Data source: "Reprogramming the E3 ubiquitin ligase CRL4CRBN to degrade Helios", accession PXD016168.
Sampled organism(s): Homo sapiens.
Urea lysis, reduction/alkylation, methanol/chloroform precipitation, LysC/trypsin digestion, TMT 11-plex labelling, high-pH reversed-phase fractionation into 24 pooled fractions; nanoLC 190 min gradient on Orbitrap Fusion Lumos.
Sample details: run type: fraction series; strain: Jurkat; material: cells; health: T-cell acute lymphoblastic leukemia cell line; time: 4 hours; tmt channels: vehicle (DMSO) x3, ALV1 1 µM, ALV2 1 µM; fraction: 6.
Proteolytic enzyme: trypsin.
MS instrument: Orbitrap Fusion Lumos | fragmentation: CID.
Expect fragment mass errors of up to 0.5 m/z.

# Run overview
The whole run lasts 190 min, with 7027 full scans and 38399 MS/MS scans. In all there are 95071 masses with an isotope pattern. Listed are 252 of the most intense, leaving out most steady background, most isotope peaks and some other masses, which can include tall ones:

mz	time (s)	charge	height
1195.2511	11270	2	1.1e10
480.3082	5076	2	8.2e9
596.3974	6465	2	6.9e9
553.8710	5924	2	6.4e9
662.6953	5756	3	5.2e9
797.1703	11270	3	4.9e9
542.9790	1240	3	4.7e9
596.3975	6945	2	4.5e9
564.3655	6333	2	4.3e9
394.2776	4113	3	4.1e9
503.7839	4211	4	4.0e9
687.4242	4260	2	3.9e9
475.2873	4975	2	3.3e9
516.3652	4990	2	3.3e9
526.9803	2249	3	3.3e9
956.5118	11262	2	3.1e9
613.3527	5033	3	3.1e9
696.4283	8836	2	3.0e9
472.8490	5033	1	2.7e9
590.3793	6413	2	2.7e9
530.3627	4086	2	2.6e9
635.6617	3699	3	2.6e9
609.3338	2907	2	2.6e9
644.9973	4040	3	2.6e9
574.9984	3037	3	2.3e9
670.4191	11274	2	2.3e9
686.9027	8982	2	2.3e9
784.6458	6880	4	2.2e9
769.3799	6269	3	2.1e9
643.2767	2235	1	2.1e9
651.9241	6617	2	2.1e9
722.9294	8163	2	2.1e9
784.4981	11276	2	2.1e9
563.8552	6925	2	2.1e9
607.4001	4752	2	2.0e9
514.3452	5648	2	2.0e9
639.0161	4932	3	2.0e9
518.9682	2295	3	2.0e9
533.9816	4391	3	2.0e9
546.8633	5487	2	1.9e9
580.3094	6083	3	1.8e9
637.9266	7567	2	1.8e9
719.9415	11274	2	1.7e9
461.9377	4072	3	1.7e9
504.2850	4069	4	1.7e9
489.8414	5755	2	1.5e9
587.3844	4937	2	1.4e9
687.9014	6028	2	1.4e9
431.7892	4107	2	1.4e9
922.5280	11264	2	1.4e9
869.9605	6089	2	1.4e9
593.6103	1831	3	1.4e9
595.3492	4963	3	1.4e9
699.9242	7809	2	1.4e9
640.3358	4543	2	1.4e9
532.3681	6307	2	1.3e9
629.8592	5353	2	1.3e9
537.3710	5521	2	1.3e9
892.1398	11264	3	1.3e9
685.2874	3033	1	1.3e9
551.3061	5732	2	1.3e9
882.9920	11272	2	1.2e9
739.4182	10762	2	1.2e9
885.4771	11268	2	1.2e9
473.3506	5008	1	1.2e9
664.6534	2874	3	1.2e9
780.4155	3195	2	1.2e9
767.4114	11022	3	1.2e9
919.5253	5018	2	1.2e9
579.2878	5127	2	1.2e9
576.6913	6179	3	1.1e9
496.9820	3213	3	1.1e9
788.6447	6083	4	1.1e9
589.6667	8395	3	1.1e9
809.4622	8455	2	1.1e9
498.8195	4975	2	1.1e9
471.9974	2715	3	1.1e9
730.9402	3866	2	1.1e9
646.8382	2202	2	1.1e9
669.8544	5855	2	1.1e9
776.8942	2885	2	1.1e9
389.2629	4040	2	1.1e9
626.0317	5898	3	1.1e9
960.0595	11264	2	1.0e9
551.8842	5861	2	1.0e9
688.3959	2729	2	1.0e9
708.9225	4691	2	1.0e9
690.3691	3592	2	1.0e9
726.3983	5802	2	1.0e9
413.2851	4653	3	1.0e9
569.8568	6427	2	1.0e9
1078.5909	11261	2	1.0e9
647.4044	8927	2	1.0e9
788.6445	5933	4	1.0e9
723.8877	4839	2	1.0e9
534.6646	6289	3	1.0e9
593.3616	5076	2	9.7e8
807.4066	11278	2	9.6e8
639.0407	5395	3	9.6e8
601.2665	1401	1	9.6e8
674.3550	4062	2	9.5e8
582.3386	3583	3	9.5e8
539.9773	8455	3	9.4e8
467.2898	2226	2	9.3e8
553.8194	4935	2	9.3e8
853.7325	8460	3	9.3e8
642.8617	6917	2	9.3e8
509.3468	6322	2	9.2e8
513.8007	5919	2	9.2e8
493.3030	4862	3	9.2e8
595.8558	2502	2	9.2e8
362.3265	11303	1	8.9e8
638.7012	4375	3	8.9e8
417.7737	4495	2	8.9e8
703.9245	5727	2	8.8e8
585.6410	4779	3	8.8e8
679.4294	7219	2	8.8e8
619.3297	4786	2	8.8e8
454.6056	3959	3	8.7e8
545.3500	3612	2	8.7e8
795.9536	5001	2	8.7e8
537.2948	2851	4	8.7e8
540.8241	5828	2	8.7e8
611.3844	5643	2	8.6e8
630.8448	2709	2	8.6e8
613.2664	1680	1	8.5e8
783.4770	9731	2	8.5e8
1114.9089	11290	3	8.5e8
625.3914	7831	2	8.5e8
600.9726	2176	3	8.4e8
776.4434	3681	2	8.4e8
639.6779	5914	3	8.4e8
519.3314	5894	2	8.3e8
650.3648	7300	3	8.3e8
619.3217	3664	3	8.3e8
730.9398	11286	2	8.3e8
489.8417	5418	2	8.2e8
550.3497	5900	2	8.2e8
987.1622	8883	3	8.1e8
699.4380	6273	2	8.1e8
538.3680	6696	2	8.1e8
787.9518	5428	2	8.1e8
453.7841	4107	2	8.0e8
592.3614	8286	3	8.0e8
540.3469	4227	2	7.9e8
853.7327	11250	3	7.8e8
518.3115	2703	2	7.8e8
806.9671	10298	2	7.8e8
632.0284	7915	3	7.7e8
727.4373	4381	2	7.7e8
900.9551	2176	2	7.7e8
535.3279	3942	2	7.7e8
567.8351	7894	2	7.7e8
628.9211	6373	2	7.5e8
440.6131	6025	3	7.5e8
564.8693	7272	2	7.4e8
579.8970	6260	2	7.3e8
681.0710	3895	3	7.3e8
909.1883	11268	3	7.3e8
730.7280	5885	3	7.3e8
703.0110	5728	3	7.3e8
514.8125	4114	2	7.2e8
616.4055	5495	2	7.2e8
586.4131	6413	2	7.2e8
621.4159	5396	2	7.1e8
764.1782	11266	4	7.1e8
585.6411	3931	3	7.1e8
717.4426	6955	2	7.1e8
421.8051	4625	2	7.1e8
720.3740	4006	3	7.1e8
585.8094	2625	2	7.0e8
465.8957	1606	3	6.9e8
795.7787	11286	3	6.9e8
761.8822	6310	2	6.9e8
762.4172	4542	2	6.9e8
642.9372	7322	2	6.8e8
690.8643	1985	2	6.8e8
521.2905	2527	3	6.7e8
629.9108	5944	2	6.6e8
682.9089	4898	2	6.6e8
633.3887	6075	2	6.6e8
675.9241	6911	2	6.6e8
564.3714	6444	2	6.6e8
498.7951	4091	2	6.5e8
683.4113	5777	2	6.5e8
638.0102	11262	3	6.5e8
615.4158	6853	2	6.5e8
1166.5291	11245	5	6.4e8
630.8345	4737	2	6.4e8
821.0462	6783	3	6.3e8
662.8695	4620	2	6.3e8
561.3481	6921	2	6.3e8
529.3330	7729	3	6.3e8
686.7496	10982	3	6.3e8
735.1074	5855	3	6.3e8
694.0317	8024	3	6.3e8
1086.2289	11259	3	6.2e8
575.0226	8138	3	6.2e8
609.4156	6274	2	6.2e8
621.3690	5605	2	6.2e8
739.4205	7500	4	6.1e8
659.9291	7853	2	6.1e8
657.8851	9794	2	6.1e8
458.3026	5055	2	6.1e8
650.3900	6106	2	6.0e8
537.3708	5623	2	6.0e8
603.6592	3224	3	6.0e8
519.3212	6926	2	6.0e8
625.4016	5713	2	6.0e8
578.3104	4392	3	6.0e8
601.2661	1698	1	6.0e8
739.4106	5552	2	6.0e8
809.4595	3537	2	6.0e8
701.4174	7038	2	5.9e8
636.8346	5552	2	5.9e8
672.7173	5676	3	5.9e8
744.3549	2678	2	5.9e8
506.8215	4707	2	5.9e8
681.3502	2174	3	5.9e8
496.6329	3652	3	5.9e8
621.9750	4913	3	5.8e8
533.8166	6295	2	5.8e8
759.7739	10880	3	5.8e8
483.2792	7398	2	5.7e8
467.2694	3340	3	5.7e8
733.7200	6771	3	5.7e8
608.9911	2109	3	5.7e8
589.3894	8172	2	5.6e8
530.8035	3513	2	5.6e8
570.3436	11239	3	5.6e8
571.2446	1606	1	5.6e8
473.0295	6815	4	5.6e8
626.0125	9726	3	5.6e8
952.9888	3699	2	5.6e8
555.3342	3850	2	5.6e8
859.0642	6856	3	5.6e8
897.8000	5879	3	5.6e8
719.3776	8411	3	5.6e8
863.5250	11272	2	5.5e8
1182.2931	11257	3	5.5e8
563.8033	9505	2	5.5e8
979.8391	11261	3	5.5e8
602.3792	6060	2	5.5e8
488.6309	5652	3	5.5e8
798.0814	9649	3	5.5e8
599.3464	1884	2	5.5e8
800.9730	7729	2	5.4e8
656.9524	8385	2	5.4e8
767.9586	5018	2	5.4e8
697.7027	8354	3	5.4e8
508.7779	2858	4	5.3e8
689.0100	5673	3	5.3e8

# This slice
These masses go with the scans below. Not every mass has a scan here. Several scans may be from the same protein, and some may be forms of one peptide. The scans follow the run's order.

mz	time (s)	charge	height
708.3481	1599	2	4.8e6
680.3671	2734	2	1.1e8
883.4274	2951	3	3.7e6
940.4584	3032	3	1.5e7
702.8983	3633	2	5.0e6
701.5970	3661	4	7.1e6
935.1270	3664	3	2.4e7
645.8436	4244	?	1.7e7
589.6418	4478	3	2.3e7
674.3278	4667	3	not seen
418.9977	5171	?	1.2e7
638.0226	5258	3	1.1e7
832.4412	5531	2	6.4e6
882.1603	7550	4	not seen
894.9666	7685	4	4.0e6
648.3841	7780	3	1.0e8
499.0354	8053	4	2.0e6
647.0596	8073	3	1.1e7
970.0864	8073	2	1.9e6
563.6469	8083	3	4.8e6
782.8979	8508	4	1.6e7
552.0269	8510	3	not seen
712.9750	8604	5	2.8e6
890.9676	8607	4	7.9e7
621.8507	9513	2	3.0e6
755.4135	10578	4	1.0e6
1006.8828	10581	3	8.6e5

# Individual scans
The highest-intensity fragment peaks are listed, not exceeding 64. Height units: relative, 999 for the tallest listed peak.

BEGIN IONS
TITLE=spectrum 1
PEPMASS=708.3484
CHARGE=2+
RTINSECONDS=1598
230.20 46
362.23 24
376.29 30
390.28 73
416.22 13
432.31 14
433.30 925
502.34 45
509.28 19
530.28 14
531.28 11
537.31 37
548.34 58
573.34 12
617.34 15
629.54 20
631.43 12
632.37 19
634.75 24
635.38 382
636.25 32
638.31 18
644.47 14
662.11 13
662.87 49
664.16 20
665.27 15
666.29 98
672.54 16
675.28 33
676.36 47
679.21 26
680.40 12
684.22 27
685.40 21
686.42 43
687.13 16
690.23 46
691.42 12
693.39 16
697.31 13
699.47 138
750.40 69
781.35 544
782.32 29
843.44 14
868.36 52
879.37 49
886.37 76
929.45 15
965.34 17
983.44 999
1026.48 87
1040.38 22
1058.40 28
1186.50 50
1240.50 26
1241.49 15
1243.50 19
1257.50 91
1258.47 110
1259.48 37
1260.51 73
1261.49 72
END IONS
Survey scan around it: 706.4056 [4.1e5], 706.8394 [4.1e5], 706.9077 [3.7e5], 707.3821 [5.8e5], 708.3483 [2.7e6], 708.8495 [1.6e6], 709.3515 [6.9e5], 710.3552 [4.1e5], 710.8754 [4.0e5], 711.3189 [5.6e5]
Proposed sequence: [TMT6plex]-C[Carbamidomethyl]FEDSN[Deamidated]GK[TMT6plex]
Match probability: 0.99
Assignments:
- 362.23: a1
- 376.29: y1
- 390.28: b1
- 433.30: y2
- 537.31: b2
- 548.34: y3
- 635.38: y4
- 636.25: y4 13C
- 666.29: b3
- 699.47: p-H2O^2
- 750.40: y5
- 781.35: b4
- 782.32: b4 13C
- 868.36: b5
- 879.37: y6
- 983.44: b6
- 1026.48: y7
- 1040.38: b7

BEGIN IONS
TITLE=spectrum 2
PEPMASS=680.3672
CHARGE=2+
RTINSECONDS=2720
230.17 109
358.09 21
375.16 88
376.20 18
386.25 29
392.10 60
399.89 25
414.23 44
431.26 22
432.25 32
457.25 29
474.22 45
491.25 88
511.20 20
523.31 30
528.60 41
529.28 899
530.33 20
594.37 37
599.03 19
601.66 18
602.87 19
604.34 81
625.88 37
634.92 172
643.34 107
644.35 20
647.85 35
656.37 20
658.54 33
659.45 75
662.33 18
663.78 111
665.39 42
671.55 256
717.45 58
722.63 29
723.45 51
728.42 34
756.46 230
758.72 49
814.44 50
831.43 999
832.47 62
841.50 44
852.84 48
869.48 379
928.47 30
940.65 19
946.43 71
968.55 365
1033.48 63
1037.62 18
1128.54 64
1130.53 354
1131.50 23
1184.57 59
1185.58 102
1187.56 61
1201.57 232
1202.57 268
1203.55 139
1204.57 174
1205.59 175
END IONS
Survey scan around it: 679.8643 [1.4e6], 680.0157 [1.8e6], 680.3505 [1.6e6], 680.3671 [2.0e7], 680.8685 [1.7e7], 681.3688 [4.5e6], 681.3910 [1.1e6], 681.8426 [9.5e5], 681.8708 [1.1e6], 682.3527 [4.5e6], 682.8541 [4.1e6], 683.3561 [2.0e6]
Proposed sequence: [TMT6plex]-PSDNLIVC[Carbamidomethyl]GR
Match probability: 0.99
Assignments:
- 375.16: y3-NH3
- 376.20: y3-NH3 13C
- 386.25: a2
- 392.10: y3
- 414.23: b2
- 474.22: y4-NH3
- 491.25: y4
- 529.28: b3
- 530.33: b3 13C
- 604.34: y5
- 643.34: b4
- 644.35: b4 13C
- 671.55: p-H2O^2
- 717.45: y6
- 728.42: a5
- 756.46: b5
- 814.44: y7-NH3
- 831.43: y7
- 832.47: y7 13C
- 841.50: a6
- 869.48: b6
- 928.47: y8-H2O
- 946.43: y8
- 968.55: b7
- 1033.48: y9
- 1128.54: b8
- 1185.58: b9

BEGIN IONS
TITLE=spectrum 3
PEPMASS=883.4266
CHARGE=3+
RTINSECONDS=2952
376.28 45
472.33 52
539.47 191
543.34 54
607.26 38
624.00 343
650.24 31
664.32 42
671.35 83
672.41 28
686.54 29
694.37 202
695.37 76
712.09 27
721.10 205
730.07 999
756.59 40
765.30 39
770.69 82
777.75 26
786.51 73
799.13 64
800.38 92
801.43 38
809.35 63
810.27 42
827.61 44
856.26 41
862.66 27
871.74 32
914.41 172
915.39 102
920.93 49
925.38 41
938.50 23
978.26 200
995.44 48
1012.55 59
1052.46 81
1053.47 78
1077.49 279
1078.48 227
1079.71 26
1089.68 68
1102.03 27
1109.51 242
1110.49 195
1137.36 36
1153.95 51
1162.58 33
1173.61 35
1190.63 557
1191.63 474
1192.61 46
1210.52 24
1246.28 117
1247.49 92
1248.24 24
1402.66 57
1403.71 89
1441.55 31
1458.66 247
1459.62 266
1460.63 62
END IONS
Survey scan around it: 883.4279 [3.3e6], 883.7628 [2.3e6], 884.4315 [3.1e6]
Proposed sequence: [TMT6plex]-IEAQENYIPDHGGGEDSC[Carbamidomethyl]AK[TMT6plex]
Match probability: 0.99
Assignments:
- 376.28: y1
- 472.33: b2
- 539.47: b7^2
- 543.34: b3
- 607.26: y3
- 624.00: y10^2
- 671.35: b4
- 672.41: b4 13C
- 694.37: y4
- 695.37: y4 13C
- 730.07: y12^2
- 770.69: b11^2
- 786.51: y13^2
- 800.38: b5
- 801.43: b5 13C
- 809.35: y5
- 810.27: y5 13C
- 827.61: b13^2
- 914.41: b6
- 915.39: b6 13C
- 938.50: y6
- 978.26: b16^2
- 995.44: y7
- 1052.46: y8
- 1077.49: b7
- 1078.48: b7 13C
- 1109.51: y9
- 1110.49: y9 13C
- 1162.58: a8
- 1173.61: b8-NH3
- 1190.63: b8
- 1191.63: b8 13C
- 1402.66: b10
- 1441.55: y12-NH3
- 1458.66: y12
- 1459.62: y12 13C

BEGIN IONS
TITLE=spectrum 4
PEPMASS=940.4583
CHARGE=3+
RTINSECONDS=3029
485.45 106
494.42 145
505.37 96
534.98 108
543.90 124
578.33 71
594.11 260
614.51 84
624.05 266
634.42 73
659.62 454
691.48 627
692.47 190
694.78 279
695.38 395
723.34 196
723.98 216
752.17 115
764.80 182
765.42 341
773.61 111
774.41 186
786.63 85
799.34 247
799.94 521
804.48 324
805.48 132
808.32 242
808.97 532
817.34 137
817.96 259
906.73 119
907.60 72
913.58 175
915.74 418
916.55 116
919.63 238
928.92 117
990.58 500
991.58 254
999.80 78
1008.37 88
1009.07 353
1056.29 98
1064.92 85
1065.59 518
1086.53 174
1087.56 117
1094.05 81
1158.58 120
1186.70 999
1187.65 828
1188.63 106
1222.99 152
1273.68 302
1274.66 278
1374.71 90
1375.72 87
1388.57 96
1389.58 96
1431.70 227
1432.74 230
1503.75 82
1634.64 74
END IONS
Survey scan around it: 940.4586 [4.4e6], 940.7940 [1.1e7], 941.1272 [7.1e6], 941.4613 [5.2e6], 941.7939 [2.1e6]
Proposed sequence: [TMT6plex]-EM[Oxidation]EHNTVC[Carbamidomethyl]AAGTSPVGEIGEEK[TMT6plex]
Match probability: 0.99
Assignments:
- 494.42: b6^2
- 505.37: y2
- 543.90: b7^2
- 594.11: y9^2
- 624.05: b8^2
- 634.42: y3
- 659.62: b9^2
- 691.48: y4
- 692.47: y4 13C
- 694.78: b10^2
- 723.34: b11^2
- 752.17: y13^2
- 804.48: y5
- 805.48: y5 13C
- 817.34: b13^2
- 915.74: b15^2
- 990.58: y7
- 991.58: y7 13C
- 1008.37: b17^2
- 1064.92: b18^2
- 1086.53: b7
- 1087.56: b7 13C
- 1186.70: y9
- 1187.65: y9 13C
- 1273.68: y10
- 1274.66: y10 13C
- 1374.71: y11
- 1375.72: y11 13C
- 1388.57: b10
- 1389.58: b10 13C
- 1431.70: y12
- 1432.74: y12 13C

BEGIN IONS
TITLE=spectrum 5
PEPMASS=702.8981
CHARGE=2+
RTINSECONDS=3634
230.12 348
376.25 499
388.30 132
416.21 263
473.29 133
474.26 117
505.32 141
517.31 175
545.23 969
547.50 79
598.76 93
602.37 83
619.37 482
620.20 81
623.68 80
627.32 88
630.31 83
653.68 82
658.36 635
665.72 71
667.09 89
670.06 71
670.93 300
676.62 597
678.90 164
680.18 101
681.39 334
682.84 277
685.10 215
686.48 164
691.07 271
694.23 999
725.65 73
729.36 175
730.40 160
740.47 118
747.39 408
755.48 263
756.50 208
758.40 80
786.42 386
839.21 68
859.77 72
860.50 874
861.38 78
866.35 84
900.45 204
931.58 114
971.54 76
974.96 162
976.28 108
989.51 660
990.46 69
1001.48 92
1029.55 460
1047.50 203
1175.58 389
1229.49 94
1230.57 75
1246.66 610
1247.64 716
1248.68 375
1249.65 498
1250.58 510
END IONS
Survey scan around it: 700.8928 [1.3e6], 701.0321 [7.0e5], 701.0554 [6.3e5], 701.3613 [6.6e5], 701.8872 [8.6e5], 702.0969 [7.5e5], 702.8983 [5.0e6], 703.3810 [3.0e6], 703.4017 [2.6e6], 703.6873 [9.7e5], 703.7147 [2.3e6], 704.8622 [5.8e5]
Proposed sequence: [TMT6plex]-WEIQNEK[TMT6plex]
Match probability: 0.99
Assignments:
- 376.25: y1
- 388.30: a1
- 416.21: b1
- 505.32: y2
- 517.31: a2
- 545.23: b2
- 602.37: y3-NH3
- 619.37: y3
- 620.20: y3 13C
- 630.31: a3
- 658.36: b3
- 694.23: p-H2O^2
- 729.36: y4-H2O
- 747.39: y4
- 758.40: a4
- 786.42: b4
- 860.50: y5
- 861.38: y5 13C
- 900.45: b5
- 971.54: y6-H2O
- 989.51: y6
- 990.46: y6 13C
- 1001.48: a6
- 1029.55: b6

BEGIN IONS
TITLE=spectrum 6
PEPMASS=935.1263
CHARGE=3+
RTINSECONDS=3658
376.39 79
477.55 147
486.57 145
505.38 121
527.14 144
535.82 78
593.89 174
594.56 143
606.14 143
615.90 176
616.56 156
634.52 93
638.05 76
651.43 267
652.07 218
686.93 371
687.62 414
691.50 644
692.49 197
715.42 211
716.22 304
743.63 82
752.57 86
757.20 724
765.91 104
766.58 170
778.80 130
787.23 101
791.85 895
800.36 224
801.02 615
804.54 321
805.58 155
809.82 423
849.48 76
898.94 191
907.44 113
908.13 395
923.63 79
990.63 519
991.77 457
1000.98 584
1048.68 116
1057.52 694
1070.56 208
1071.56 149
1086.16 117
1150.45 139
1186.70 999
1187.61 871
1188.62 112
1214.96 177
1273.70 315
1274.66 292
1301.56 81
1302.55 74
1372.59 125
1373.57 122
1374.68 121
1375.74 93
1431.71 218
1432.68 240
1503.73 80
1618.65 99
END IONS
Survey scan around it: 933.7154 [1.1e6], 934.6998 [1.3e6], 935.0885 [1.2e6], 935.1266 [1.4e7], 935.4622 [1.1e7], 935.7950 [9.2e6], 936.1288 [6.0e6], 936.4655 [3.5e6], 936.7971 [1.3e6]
Relative to scan 4, the neutral mass is about 16.00 Da lighter. Shared peaks include that scan's y3, y4, y5, y7, y9, y9^2, y10 and y12. Moved by the same mass, divided by the ion's charge: that scan's b7 to 1070.56, b7^2 to 535.82, b8^2 to 615.90, b9^2 to 651.43, b10 to 1372.59.
Proposed sequence: [TMT6plex]-EMEHNTVC[Carbamidomethyl]AAGTSPVGEIGEEK[TMT6plex]
Match probability: 0.99
Assignments:
- 376.39: y1
- 505.38: y2
- 535.82: b7^2
- 593.89: y9^2
- 615.90: b8^2
- 634.52: y3
- 651.43: b9^2
- 686.93: b10^2
- 687.62: y11^2
- 691.50: y4
- 692.49: y4 13C
- 715.42: b11^2
- 716.22: y12^2
- 765.91: b12^2
- 800.36: b13-H2O^2
- 804.54: y5
- 805.58: y5 13C
- 809.82: b13^2
- 907.44: b15^2
- 990.63: y7
- 1070.56: b7
- 1071.56: b7 13C
- 1150.45: b20^2
- 1186.70: y9
- 1187.61: y9 13C
- 1214.96: b21^2 or y21-NH3^2
- 1273.70: y10
- 1274.66: y10 13C
- 1301.56: b9
- 1302.55: b9 13C
- 1372.59: b10
- 1373.57: b10 13C
- 1431.71: y12
- 1432.68: y12 13C

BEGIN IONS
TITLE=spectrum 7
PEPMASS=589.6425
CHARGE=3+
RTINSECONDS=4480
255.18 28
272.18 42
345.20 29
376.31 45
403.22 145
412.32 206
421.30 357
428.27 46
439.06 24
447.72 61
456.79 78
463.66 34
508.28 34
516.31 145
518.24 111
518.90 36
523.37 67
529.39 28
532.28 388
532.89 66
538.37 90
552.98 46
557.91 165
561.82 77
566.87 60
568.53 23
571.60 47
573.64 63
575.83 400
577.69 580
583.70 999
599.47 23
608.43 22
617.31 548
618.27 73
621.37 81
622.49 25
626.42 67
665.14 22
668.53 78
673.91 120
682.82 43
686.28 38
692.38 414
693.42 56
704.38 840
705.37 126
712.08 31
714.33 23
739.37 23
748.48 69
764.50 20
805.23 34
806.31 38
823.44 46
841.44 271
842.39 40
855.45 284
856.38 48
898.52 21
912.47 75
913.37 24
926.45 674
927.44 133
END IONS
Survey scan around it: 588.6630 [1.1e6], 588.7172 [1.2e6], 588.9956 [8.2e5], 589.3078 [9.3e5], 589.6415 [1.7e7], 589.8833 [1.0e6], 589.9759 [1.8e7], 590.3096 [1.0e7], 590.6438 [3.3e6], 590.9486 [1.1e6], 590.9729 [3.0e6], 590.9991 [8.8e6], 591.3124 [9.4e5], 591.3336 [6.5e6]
Proposed sequence: [TMT6plex]-DYIAYAHSTIMPR
Match probability: 0.99
Assignments:
- 272.18: y2
- 345.20: b1
- 403.22: y3
- 412.32: y7-H2O^2
- 421.30: y7^2
- 456.79: y8^2
- 508.28: b2
- 516.31: y4
- 532.28: b7^2
- 538.37: y9^2
- 575.83: b8^2
- 583.70: p-H2O^3
- 617.31: y5
- 618.27: y5 13C
- 621.37: b3
- 622.49: b3 13C
- 626.42: b9^2
- 673.91: b10-H2O^2
- 682.82: b10^2
- 692.38: b4
- 693.42: b4 13C
- 704.38: y6
- 705.37: y6 13C
- 748.48: b11^2
- 841.44: y7
- 842.39: y7 13C
- 855.45: b5
- 856.38: b5 13C
- 912.47: y8
- 913.37: y8 13C
- 926.45: b6
- 927.44: b6 13C

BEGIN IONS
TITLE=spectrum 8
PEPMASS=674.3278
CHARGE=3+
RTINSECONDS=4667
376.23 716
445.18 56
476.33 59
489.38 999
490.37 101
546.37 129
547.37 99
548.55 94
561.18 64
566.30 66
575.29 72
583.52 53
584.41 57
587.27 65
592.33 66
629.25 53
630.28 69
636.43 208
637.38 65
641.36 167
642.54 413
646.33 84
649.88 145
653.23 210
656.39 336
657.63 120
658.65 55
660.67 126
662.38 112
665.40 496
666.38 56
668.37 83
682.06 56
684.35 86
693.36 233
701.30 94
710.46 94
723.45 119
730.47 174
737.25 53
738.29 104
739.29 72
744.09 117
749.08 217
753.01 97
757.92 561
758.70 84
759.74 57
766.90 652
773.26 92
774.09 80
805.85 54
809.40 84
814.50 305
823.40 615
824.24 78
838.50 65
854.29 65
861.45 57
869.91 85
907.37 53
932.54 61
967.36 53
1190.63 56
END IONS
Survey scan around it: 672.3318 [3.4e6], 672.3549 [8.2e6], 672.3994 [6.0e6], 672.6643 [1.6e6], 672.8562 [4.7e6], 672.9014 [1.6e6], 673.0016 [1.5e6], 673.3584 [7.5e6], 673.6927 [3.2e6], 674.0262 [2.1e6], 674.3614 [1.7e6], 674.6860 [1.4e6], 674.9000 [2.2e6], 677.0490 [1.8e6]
Proposed sequence: SHDDGNIDLESDSFLK[TMT6plex]
Match probability: 0.99
Assignments:
- 376.23: y1
- 489.38: y2
- 490.37: y2 13C
- 584.41: y8^2
- 592.33: b11^2
- 636.43: y3
- 637.38: y3 13C
- 649.88: b12^2
- 668.37: p-H2O^3
- 684.35: b13-H2O^2
- 693.36: b13^2
- 723.45: y4
- 757.92: b14-H2O^2
- 766.90: b14^2
- 814.50: b15-H2O^2
- 823.40: b15^2
- 838.50: y5
- 854.29: b8
- 967.36: b9

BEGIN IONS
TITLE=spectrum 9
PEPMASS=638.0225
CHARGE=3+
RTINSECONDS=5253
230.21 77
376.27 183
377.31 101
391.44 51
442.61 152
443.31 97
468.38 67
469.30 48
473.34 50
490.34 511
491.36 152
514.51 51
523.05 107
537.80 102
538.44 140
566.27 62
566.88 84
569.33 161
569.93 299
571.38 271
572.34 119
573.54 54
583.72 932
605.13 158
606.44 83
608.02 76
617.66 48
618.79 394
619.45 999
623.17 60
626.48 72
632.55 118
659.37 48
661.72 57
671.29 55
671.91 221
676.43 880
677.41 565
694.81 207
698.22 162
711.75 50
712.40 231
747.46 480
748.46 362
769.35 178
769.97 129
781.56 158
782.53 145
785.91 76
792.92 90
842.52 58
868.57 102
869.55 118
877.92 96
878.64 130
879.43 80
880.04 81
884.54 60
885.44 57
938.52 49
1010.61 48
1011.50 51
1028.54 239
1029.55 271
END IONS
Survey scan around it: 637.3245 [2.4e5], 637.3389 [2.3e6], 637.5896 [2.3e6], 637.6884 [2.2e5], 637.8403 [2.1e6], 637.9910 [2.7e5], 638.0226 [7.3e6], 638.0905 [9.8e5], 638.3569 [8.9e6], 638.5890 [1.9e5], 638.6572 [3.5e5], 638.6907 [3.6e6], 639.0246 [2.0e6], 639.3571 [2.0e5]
Proposed sequence: [TMT6plex]-LVEPISC[Carbamidomethyl]HAWNK[TMT6plex]
Match probability: 0.99
Assignments:
- 376.27: y1
- 473.34: y2-NH3
- 490.34: y2
- 491.36: y2 13C
- 523.05: y6^2
- 566.27: y7^2
- 571.38: b3
- 572.34: b3 13C
- 583.72: b8^2
- 618.79: b9^2
- 659.37: y3-NH3
- 671.29: y9^2
- 676.43: y3
- 747.46: y4
- 769.35: b11^2
- 781.56: b5
- 868.57: b6
- 884.54: y5
- 1010.61: b7-H2O
- 1028.54: b7

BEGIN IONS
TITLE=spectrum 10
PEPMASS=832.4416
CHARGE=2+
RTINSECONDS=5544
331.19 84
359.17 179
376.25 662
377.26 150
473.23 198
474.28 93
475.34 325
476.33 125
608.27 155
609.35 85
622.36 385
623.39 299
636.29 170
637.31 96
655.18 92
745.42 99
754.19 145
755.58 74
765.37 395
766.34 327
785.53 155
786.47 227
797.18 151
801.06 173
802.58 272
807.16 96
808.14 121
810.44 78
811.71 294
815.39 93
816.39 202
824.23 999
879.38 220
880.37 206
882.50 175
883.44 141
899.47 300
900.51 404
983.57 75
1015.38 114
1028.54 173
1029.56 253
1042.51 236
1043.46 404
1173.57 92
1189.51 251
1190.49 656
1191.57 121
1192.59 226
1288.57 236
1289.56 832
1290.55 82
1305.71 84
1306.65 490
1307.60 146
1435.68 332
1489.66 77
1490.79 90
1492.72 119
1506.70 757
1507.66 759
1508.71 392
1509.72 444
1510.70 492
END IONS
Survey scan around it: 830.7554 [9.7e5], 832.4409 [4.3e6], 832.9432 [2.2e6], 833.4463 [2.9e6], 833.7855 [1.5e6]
Proposed sequence: [TMT6plex]-ENYENYFVK[TMT6plex]
Match probability: 0.99
Assignments:
- 331.19: a1
- 359.17: b1
- 376.25: y1
- 377.26: y1 13C
- 473.23: b2
- 475.34: y2
- 476.33: y2 13C
- 608.27: a3
- 622.36: y3
- 636.29: b3
- 765.37: b4
- 785.53: y4
- 824.23: p-NH3^2
- 879.38: b5
- 882.50: y5-NH3
- 899.47: y5
- 1028.54: y6
- 1042.51: b6
- 1173.57: y7-H2O
- 1189.51: b7
- 1191.57: y7
- 1288.57: b8
- 1305.71: y8

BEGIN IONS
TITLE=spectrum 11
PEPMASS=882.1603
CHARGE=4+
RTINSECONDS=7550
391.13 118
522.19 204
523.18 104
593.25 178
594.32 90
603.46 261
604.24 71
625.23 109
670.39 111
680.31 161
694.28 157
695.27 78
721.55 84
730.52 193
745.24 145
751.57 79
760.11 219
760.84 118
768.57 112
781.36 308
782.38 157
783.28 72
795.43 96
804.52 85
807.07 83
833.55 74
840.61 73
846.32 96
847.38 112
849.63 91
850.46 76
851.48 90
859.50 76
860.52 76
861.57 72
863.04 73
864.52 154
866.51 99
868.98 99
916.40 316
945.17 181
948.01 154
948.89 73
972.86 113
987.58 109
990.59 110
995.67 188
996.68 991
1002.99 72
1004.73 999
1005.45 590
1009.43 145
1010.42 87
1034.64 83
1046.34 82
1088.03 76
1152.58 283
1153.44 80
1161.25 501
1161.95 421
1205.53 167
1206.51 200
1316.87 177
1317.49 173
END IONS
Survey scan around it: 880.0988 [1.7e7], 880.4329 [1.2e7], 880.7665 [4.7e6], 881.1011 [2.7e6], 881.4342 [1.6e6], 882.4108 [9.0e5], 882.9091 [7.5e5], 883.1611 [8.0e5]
Proposed sequence: NGEENK[TMT6plex]DDDNVFSSNLPSEPVDISTAMSER
Match probability: 0.90
Assignments:
- 391.13: y3
- 522.19: y4
- 593.25: y5
- 594.32: y5 13C
- 603.46: y11^2
- 694.28: y6
- 695.27: y6 13C
- 730.52: b11^2
- 781.36: y7
- 782.38: y7 13C
- 847.38: b13^2
- 864.52: y16-H2O^2
- 948.01: b15^2
- 995.67: b16-H2O^2
- 1004.73: b16^2
- 1009.43: y9
- 1010.42: y9 13C
- 1161.25: b19^2
- 1205.53: y11
- 1316.87: b22^2

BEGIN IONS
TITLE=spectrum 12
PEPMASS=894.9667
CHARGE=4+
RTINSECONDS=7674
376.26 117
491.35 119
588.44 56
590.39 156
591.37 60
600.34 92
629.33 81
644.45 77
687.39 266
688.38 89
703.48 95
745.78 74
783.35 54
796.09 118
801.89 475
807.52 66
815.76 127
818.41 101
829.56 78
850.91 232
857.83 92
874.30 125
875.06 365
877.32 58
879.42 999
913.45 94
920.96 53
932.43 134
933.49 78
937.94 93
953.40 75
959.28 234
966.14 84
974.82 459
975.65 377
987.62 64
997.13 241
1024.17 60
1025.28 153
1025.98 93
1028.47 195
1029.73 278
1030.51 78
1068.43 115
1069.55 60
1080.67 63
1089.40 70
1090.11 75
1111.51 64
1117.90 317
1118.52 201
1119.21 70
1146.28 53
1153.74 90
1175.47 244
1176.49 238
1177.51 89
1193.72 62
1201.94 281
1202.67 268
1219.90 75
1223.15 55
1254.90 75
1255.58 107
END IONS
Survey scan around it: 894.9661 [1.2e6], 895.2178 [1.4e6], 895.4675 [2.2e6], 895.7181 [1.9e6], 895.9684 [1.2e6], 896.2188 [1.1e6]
Proposed sequence: [TMT6plex]-LQESPEDM[Oxidation]PAGQTPHTVILFAHNDLVDK[TMT6plex]
Match probability: 0.99
Assignments:
- 376.26: y1
- 491.35: y2
- 590.39: y3
- 591.37: y3 13C
- 600.34: b3
- 687.39: b4
- 688.38: b4 13C
- 703.48: y4
- 801.89: y20^3
- 818.41: y5
- 913.45: b6
- 932.43: y6 or b15^2
- 974.82: y15^2
- 1025.28: y16^2
- 1028.47: b7
- 1029.73: b26^3
- 1117.90: y18^2
- 1175.47: b8
- 1201.94: y20^2
- 1254.90: b21^2
- 1255.58: b9-NH3

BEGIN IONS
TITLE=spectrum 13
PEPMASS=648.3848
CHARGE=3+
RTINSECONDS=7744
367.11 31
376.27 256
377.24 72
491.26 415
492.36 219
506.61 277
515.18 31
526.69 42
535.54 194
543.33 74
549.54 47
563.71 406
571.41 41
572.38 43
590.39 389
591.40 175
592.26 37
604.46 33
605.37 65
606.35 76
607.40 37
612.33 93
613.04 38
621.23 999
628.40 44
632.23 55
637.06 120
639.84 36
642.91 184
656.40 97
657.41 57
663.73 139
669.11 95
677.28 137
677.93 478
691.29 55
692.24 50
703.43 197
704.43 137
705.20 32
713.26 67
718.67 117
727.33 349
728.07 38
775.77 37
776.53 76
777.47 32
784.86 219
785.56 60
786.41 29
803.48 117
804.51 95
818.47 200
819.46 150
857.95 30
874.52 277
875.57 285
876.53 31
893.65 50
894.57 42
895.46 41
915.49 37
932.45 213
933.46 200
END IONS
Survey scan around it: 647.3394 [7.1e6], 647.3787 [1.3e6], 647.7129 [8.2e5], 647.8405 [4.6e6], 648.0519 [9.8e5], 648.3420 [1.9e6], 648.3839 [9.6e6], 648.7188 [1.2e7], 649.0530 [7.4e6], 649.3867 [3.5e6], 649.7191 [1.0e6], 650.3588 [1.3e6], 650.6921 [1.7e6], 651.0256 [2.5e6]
Relative to scan 12, this peptide measures about 1633.71 Da lighter. Shared peaks include scan 12's y1, y2, y3, y4 and y5.
Proposed sequence: [TMT6plex]-TVILFAHNDLVDK[TMT6plex]
Match probability: 0.99
Assignments:
- 376.27: y1
- 377.24: y1 13C
- 491.26: y2
- 506.61: b7^2
- 535.54: y7^2
- 543.33: b3
- 563.71: b8^2
- 572.38: y3-H2O
- 590.39: y3
- 591.40: y3 13C
- 612.33: b9-NH3^2 or b9-H2O^2
- 621.23: b9^2
- 656.40: b4
- 677.28: b10^2
- 703.43: y4
- 727.33: b11^2
- 803.48: b5
- 818.47: y5
- 874.52: b6
- 932.45: y6

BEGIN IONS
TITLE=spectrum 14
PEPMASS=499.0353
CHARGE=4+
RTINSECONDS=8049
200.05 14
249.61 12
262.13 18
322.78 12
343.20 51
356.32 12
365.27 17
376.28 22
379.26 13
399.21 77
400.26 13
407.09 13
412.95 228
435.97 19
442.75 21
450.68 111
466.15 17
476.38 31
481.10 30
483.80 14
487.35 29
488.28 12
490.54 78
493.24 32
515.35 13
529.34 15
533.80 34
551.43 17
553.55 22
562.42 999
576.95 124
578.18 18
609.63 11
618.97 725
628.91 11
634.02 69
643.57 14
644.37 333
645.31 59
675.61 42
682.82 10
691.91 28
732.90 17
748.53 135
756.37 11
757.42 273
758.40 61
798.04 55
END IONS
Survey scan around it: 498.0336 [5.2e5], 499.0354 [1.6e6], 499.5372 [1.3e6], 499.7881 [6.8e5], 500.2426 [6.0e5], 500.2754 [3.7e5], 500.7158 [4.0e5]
Proposed sequence: [TMT6plex]-IWDILGDRPSLVHSR
Match probability: 0.99
Assignments:
- 343.20: b1
- 399.21: y3
- 400.26: y3 13C
- 412.95: y11^3
- 450.68: y12^3
- 476.38: y8^2
- 533.80: y9^2
- 562.42: y10^2
- 618.97: y11^2
- 644.37: b3
- 645.31: b3 13C
- 675.61: y12^2
- 691.91: b10^2
- 748.53: b11^2
- 757.42: b4
- 758.40: b4 13C
- 798.04: b12^2

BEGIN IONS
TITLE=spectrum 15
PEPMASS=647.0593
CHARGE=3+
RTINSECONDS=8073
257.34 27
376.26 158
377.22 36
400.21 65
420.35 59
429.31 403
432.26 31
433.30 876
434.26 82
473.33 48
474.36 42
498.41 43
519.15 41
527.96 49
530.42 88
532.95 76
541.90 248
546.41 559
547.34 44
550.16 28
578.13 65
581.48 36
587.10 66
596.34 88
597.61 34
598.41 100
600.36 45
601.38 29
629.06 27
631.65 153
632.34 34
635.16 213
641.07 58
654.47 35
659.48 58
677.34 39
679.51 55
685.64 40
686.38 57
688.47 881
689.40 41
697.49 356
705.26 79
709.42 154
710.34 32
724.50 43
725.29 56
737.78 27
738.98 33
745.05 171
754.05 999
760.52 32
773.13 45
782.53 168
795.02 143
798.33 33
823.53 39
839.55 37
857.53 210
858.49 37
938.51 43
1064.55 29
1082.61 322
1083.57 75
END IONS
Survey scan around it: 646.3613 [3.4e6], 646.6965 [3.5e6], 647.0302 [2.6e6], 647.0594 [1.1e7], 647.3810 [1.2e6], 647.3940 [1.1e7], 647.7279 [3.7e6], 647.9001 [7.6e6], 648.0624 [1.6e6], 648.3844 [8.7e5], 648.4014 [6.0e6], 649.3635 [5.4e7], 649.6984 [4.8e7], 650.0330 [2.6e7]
Proposed sequence: [TMT6plex]-VAPVINN[Deamidated]GSPTILGK[TMT6plex]
Match probability: 0.95
Assignments:
- 376.26: y1
- 377.22: y1 13C
- 400.21: b2
- 429.31: y6^2
- 433.30: y2
- 434.26: y2 13C
- 498.41: b8^2
- 541.90: b9^2
- 546.41: y3
- 547.34: y3 13C
- 596.34: b4
- 659.48: y4
- 688.47: b12-H2O^2
- 697.49: b12^2
- 709.42: b5
- 710.34: b5 13C
- 745.05: b13-H2O^2
- 754.05: b13^2
- 760.52: y5
- 782.53: b14^2
- 823.53: b6
- 839.55: y6-H2O
- 857.53: y6
- 858.49: y6 13C
- 938.51: b7
- 1064.55: b9-H2O
- 1082.61: b9
- 1083.57: b9 13C

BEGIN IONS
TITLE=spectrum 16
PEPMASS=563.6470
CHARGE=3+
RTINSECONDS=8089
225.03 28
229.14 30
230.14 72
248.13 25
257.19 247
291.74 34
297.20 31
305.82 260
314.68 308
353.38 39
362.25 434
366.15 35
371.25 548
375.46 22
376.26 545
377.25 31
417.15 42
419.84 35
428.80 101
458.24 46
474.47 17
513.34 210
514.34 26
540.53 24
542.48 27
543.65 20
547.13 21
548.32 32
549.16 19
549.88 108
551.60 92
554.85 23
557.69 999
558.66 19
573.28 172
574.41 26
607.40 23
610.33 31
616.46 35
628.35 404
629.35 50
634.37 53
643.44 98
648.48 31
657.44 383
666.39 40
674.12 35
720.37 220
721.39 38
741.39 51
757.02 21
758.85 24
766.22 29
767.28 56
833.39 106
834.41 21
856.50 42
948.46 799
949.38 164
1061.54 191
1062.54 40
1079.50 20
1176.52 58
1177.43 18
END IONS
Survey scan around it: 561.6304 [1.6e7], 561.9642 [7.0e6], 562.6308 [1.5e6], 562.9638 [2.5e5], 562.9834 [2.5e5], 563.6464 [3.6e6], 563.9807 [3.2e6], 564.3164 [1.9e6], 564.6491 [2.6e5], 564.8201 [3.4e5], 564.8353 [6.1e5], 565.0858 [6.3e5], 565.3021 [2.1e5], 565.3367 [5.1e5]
Proposed sequence: [TMT6plex]-LDDFLDLN[Deamidated]HK[TMT6plex]
Match probability: 0.99
Assignments:
- 257.19: y2^2
- 314.68: y3^2
- 371.25: y4^2
- 376.26: y1
- 377.25: y1 13C
- 428.80: y5^2
- 458.24: b2
- 513.34: y2
- 514.34: y2 13C
- 549.88: y7-H2O^2
- 557.69: p-H2O^3
- 573.28: b3
- 574.41: b3 13C
- 610.33: y3-H2O
- 616.46: y8^2
- 628.35: y3
- 629.35: y3 13C
- 657.44: b9^2
- 720.37: b4
- 721.39: b4 13C
- 741.39: y4
- 833.39: b5
- 834.41: b5 13C
- 856.50: y5
- 948.46: b6
- 949.38: b6 13C
- 1061.54: b7
- 1062.54: b7 13C
- 1176.52: b8
- 1177.43: b8 13C

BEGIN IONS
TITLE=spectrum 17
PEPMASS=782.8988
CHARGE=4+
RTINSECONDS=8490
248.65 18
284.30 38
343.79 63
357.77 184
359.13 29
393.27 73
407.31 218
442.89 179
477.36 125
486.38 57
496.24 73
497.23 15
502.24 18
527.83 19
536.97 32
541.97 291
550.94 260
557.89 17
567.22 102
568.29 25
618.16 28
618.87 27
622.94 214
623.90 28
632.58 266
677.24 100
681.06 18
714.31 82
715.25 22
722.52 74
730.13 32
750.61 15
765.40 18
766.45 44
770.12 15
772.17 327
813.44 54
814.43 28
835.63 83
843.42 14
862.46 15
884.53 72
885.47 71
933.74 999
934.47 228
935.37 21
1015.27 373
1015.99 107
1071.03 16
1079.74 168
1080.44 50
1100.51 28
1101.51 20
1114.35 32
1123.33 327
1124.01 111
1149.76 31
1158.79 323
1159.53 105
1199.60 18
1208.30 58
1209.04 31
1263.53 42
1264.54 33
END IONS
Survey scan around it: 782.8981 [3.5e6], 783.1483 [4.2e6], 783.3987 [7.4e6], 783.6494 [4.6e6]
Proposed sequence: [TMT6plex]-EHAFVASEYPVILSIEDHC[Carbamidomethyl]SIAQQR
Match probability: 0.99
Assignments:
- 284.30: b3^2
- 357.77: b4^2
- 359.13: b1
- 407.31: b5^2
- 442.89: b6^2
- 477.36: b7-H2O^2
- 486.38: b7^2
- 496.24: b2
- 497.23: b2 13C
- 502.24: y4
- 541.97: b8-H2O^2
- 550.94: b8^2
- 567.22: b3
- 568.29: b3 13C
- 622.94: y16^3
- 632.58: b9^2
- 677.24: y17^3
- 714.31: b4
- 715.25: b4 13C
- 722.52: y12^2
- 813.44: b5
- 814.43: b5 13C
- 835.63: y14^2
- 884.53: b6
- 933.74: y16^2
- 934.47: b15-H2O^2
- 1015.27: y17^2
- 1079.74: y18^2
- 1100.51: b8
- 1101.51: b8 13C
- 1123.33: y19^2
- 1158.79: y20^2
- 1208.30: y21^2
- 1263.53: b9
- 1264.54: b9 13C

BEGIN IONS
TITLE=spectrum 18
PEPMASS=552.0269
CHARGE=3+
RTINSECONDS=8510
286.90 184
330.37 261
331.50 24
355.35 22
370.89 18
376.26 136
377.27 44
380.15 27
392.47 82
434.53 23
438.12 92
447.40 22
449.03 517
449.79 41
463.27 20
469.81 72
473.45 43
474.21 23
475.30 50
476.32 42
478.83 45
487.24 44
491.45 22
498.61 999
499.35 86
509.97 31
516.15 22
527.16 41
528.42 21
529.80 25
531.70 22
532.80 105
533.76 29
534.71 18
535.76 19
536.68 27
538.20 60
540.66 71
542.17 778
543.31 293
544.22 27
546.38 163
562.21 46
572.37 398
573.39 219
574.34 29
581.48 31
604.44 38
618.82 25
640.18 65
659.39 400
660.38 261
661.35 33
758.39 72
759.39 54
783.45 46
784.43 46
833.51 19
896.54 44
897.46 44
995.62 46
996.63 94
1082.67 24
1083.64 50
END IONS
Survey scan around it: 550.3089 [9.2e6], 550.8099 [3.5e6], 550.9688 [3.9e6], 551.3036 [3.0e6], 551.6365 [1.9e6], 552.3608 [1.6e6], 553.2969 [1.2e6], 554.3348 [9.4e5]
Proposed sequence: [TMT6plex]-LLAQQLVSPVK[TMT6plex]
Match probability: 0.99
Assignments:
- 286.90: y3^2
- 330.37: y4^2
- 376.26: y1
- 377.27: y1 13C
- 392.47: b5^2
- 449.03: b6^2
- 475.30: y2
- 498.61: b7^2
- 499.35: a3
- 532.80: b8-H2O^2
- 542.17: b8^2
- 546.38: p-H2O^3
- 572.37: y3
- 659.39: y4
- 758.39: y5
- 783.45: b5
- 896.54: b6
- 995.62: b7
- 1082.67: b8

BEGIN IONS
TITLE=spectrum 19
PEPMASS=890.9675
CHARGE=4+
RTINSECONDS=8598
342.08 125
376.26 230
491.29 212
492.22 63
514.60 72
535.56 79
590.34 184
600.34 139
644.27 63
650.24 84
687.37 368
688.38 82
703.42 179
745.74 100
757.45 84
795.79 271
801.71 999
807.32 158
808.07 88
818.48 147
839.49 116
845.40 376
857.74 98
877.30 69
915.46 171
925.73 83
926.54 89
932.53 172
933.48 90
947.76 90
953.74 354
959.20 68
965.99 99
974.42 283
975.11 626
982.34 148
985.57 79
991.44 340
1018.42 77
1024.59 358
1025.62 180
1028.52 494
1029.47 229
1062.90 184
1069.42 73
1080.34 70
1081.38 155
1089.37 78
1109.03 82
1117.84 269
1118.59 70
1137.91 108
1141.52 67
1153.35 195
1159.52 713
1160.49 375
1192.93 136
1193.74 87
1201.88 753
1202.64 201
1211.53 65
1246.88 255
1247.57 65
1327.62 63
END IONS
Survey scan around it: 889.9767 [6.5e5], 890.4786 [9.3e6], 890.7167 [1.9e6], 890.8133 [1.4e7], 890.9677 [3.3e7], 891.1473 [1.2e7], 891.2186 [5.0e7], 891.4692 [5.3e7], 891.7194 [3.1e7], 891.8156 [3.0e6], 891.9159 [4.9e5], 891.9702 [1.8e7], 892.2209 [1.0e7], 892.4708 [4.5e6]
Against scan 12, this peptide measures about 16.00 Da lighter. The peaks in common include that scan's y1, y2, y3, y4, y5, y18^2, y20^2 and y20^3. Shifted by that mass, divided by the ion's charge: that scan's b8 to 1159.52, b21^2 to 1246.88.
Proposed sequence: [TMT6plex]-LQESPEDMPAGQTPHTVILFAHNDLVDK[TMT6plex]
Match probability: 0.99
Assignments:
- 376.26: y1
- 491.29: y2
- 492.22: y2 13C
- 535.56: y7^2
- 590.34: y3
- 600.34: b3
- 650.24: y15^3
- 687.37: b4
- 688.38: b4 13C
- 703.42: y4
- 745.74: y18^3
- 757.45: y11^2
- 801.71: y20^3
- 818.48: y5
- 845.40: y21^3
- 857.74: y13^2
- 932.53: y6
- 933.48: y6 13C
- 953.74: b24^3
- 991.44: b25^3
- 1024.59: b17^2
- 1028.52: b7
- 1029.47: b7 13C
- 1069.42: y7
- 1081.38: b18^2
- 1089.37: y17^2
- 1117.84: y18^2
- 1137.91: b19^2
- 1141.52: b8-H2O
- 1153.35: y19^2
- 1159.52: b8
- 1160.49: b8 13C
- 1201.88: y20^2
- 1246.88: b21^2
- 1327.62: b10

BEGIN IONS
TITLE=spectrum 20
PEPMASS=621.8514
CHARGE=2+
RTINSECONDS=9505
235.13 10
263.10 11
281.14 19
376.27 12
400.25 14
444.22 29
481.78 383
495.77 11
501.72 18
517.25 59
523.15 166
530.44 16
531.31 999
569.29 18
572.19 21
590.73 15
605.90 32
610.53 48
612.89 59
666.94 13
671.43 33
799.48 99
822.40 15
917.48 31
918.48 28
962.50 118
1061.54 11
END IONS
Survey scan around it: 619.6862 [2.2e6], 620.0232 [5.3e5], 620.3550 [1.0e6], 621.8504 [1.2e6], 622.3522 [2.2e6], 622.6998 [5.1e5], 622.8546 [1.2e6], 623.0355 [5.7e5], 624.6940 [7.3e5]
Proposed sequence: [TMT6plex]-SQLLQYVY
Match probability: 0.90
Assignments:
- 263.10: y2-H2O
- 281.14: y2
- 444.22: y3
- 572.19: y4
- 612.89: p-H2O^2
- 671.43: b4
- 799.48: b5
- 962.50: b6

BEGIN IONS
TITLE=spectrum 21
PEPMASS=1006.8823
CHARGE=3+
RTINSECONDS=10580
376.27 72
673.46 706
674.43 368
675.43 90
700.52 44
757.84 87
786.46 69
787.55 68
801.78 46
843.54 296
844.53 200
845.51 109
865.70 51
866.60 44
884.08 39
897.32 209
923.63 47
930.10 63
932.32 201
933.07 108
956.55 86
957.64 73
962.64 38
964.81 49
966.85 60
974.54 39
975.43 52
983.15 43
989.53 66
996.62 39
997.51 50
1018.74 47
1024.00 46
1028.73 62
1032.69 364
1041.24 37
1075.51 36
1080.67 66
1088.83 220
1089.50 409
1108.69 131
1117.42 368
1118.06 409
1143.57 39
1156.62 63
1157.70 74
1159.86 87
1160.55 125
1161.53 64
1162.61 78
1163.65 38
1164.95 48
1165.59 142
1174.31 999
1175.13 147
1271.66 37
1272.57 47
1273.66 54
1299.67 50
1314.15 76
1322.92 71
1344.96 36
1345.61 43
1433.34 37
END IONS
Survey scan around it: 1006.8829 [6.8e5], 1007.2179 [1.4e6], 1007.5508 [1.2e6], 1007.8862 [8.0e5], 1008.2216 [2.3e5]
Proposed sequence: [TMT6plex]-AAVFGGTQSLHTNSFDEALGLPTVK[TMT6plex]
Match probability: 0.99
Assignments:
- 376.27: y1
- 673.46: y4
- 674.43: y4 13C
- 700.52: b12^2
- 757.84: b13^2
- 786.46: y5
- 843.54: y6
- 844.53: y6 13C
- 932.32: b16^2
- 956.55: y7
- 996.62: b17^2
- 1088.83: b19^2
- 1117.42: b20^2
- 1143.57: b10-H2O
- 1156.62: y9
- 1271.66: y10
- 1272.57: b23^2

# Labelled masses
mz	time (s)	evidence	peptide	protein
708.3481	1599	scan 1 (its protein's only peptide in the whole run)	[TMT6plex]-C[Carbamidomethyl]FEDSN[Deamidated]GK[TMT6plex]	DSN1 (rests on one peptide)
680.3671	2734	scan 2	[TMT6plex]-PSDNLIVC[Carbamidomethyl]GR	PWP1
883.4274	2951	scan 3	[TMT6plex]-IEAQENYIPDHGGGEDSC[Carbamidomethyl]AK[TMT6plex]	CCDC186
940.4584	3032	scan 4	[TMT6plex]-EM[Oxidation]EHNTVC[Carbamidomethyl]AAGTSPVGEIGEEK[TMT6plex]	SON
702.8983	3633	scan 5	[TMT6plex]-WEIQNEK[TMT6plex]	BBS7
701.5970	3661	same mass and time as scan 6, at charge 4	[TMT6plex]-EMEHNTVC[Carbamidomethyl]AAGTSPVGEIGEEK[TMT6plex]	SON
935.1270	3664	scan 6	[TMT6plex]-EMEHNTVC[Carbamidomethyl]AAGTSPVGEIGEEK[TMT6plex]	SON
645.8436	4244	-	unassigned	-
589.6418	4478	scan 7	[TMT6plex]-DYIAYAHSTIMPR	MCM4
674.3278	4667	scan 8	SHDDGNIDLESDSFLK[TMT6plex]	SON
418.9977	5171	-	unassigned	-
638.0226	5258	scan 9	[TMT6plex]-LVEPISC[Carbamidomethyl]HAWNK[TMT6plex]	ARPC1B
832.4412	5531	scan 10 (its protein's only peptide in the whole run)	[TMT6plex]-ENYENYFVK[TMT6plex]	QRSL1 (rests on one peptide)
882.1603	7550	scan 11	NGEENK[TMT6plex]DDDNVFSSNLPSEPVDISTAMSER	SON
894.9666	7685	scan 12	[TMT6plex]-LQESPEDM[Oxidation]PAGQTPHTVILFAHNDLVDK[TMT6plex]	MCM4
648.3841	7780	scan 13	[TMT6plex]-TVILFAHNDLVDK[TMT6plex]	MCM4
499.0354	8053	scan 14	[TMT6plex]-IWDILGDRPSLVHSR	PWP1
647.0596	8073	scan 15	[TMT6plex]-VAPVINN[Deamidated]GSPTILGK[TMT6plex]	MTA1
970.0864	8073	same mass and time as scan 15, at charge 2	[TMT6plex]-VAPVINN[Deamidated]GSPTILGK[TMT6plex]	MTA1
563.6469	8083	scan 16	[TMT6plex]-LDDFLDLN[Deamidated]HK[TMT6plex]	UBLCP1
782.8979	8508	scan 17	[TMT6plex]-EHAFVASEYPVILSIEDHC[Carbamidomethyl]SIAQQR	PLCG1
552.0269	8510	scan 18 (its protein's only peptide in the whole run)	[TMT6plex]-LLAQQLVSPVK[TMT6plex]	MCAT (rests on one peptide)
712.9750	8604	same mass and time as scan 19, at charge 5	[TMT6plex]-LQESPEDMPAGQTPHTVILFAHNDLVDK[TMT6plex]	MCM4
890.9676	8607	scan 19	[TMT6plex]-LQESPEDMPAGQTPHTVILFAHNDLVDK[TMT6plex]	MCM4
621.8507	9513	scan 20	[TMT6plex]-SQLLQYVY	MCM4
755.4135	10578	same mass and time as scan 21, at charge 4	[TMT6plex]-AAVFGGTQSLHTNSFDEALGLPTVK[TMT6plex]	MMUT
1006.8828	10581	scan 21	[TMT6plex]-AAVFGGTQSLHTNSFDEALGLPTVK[TMT6plex]	MMUT

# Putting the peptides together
- Scans 2 and 14: 2 peptides of Periodic tryptophan protein 1 homolog (PWP1, Q13610). These scans cover residues 147-156 and 412-426 of its 501 residues.
- Scans 4, 6, 8 and 11: 3 peptides of Protein SON (SON, P18583). These scans cover residues 142-157, 1544-1565 and 2201-2230 of its 2426 residues.
- Scans 7, 12, 13, 19 and 20: 4 peptides of DNA replication licensing factor MCM4 (MCM4, P33991). These scans cover residues 354-381, 517-524 and 689-701 of its 863 residues.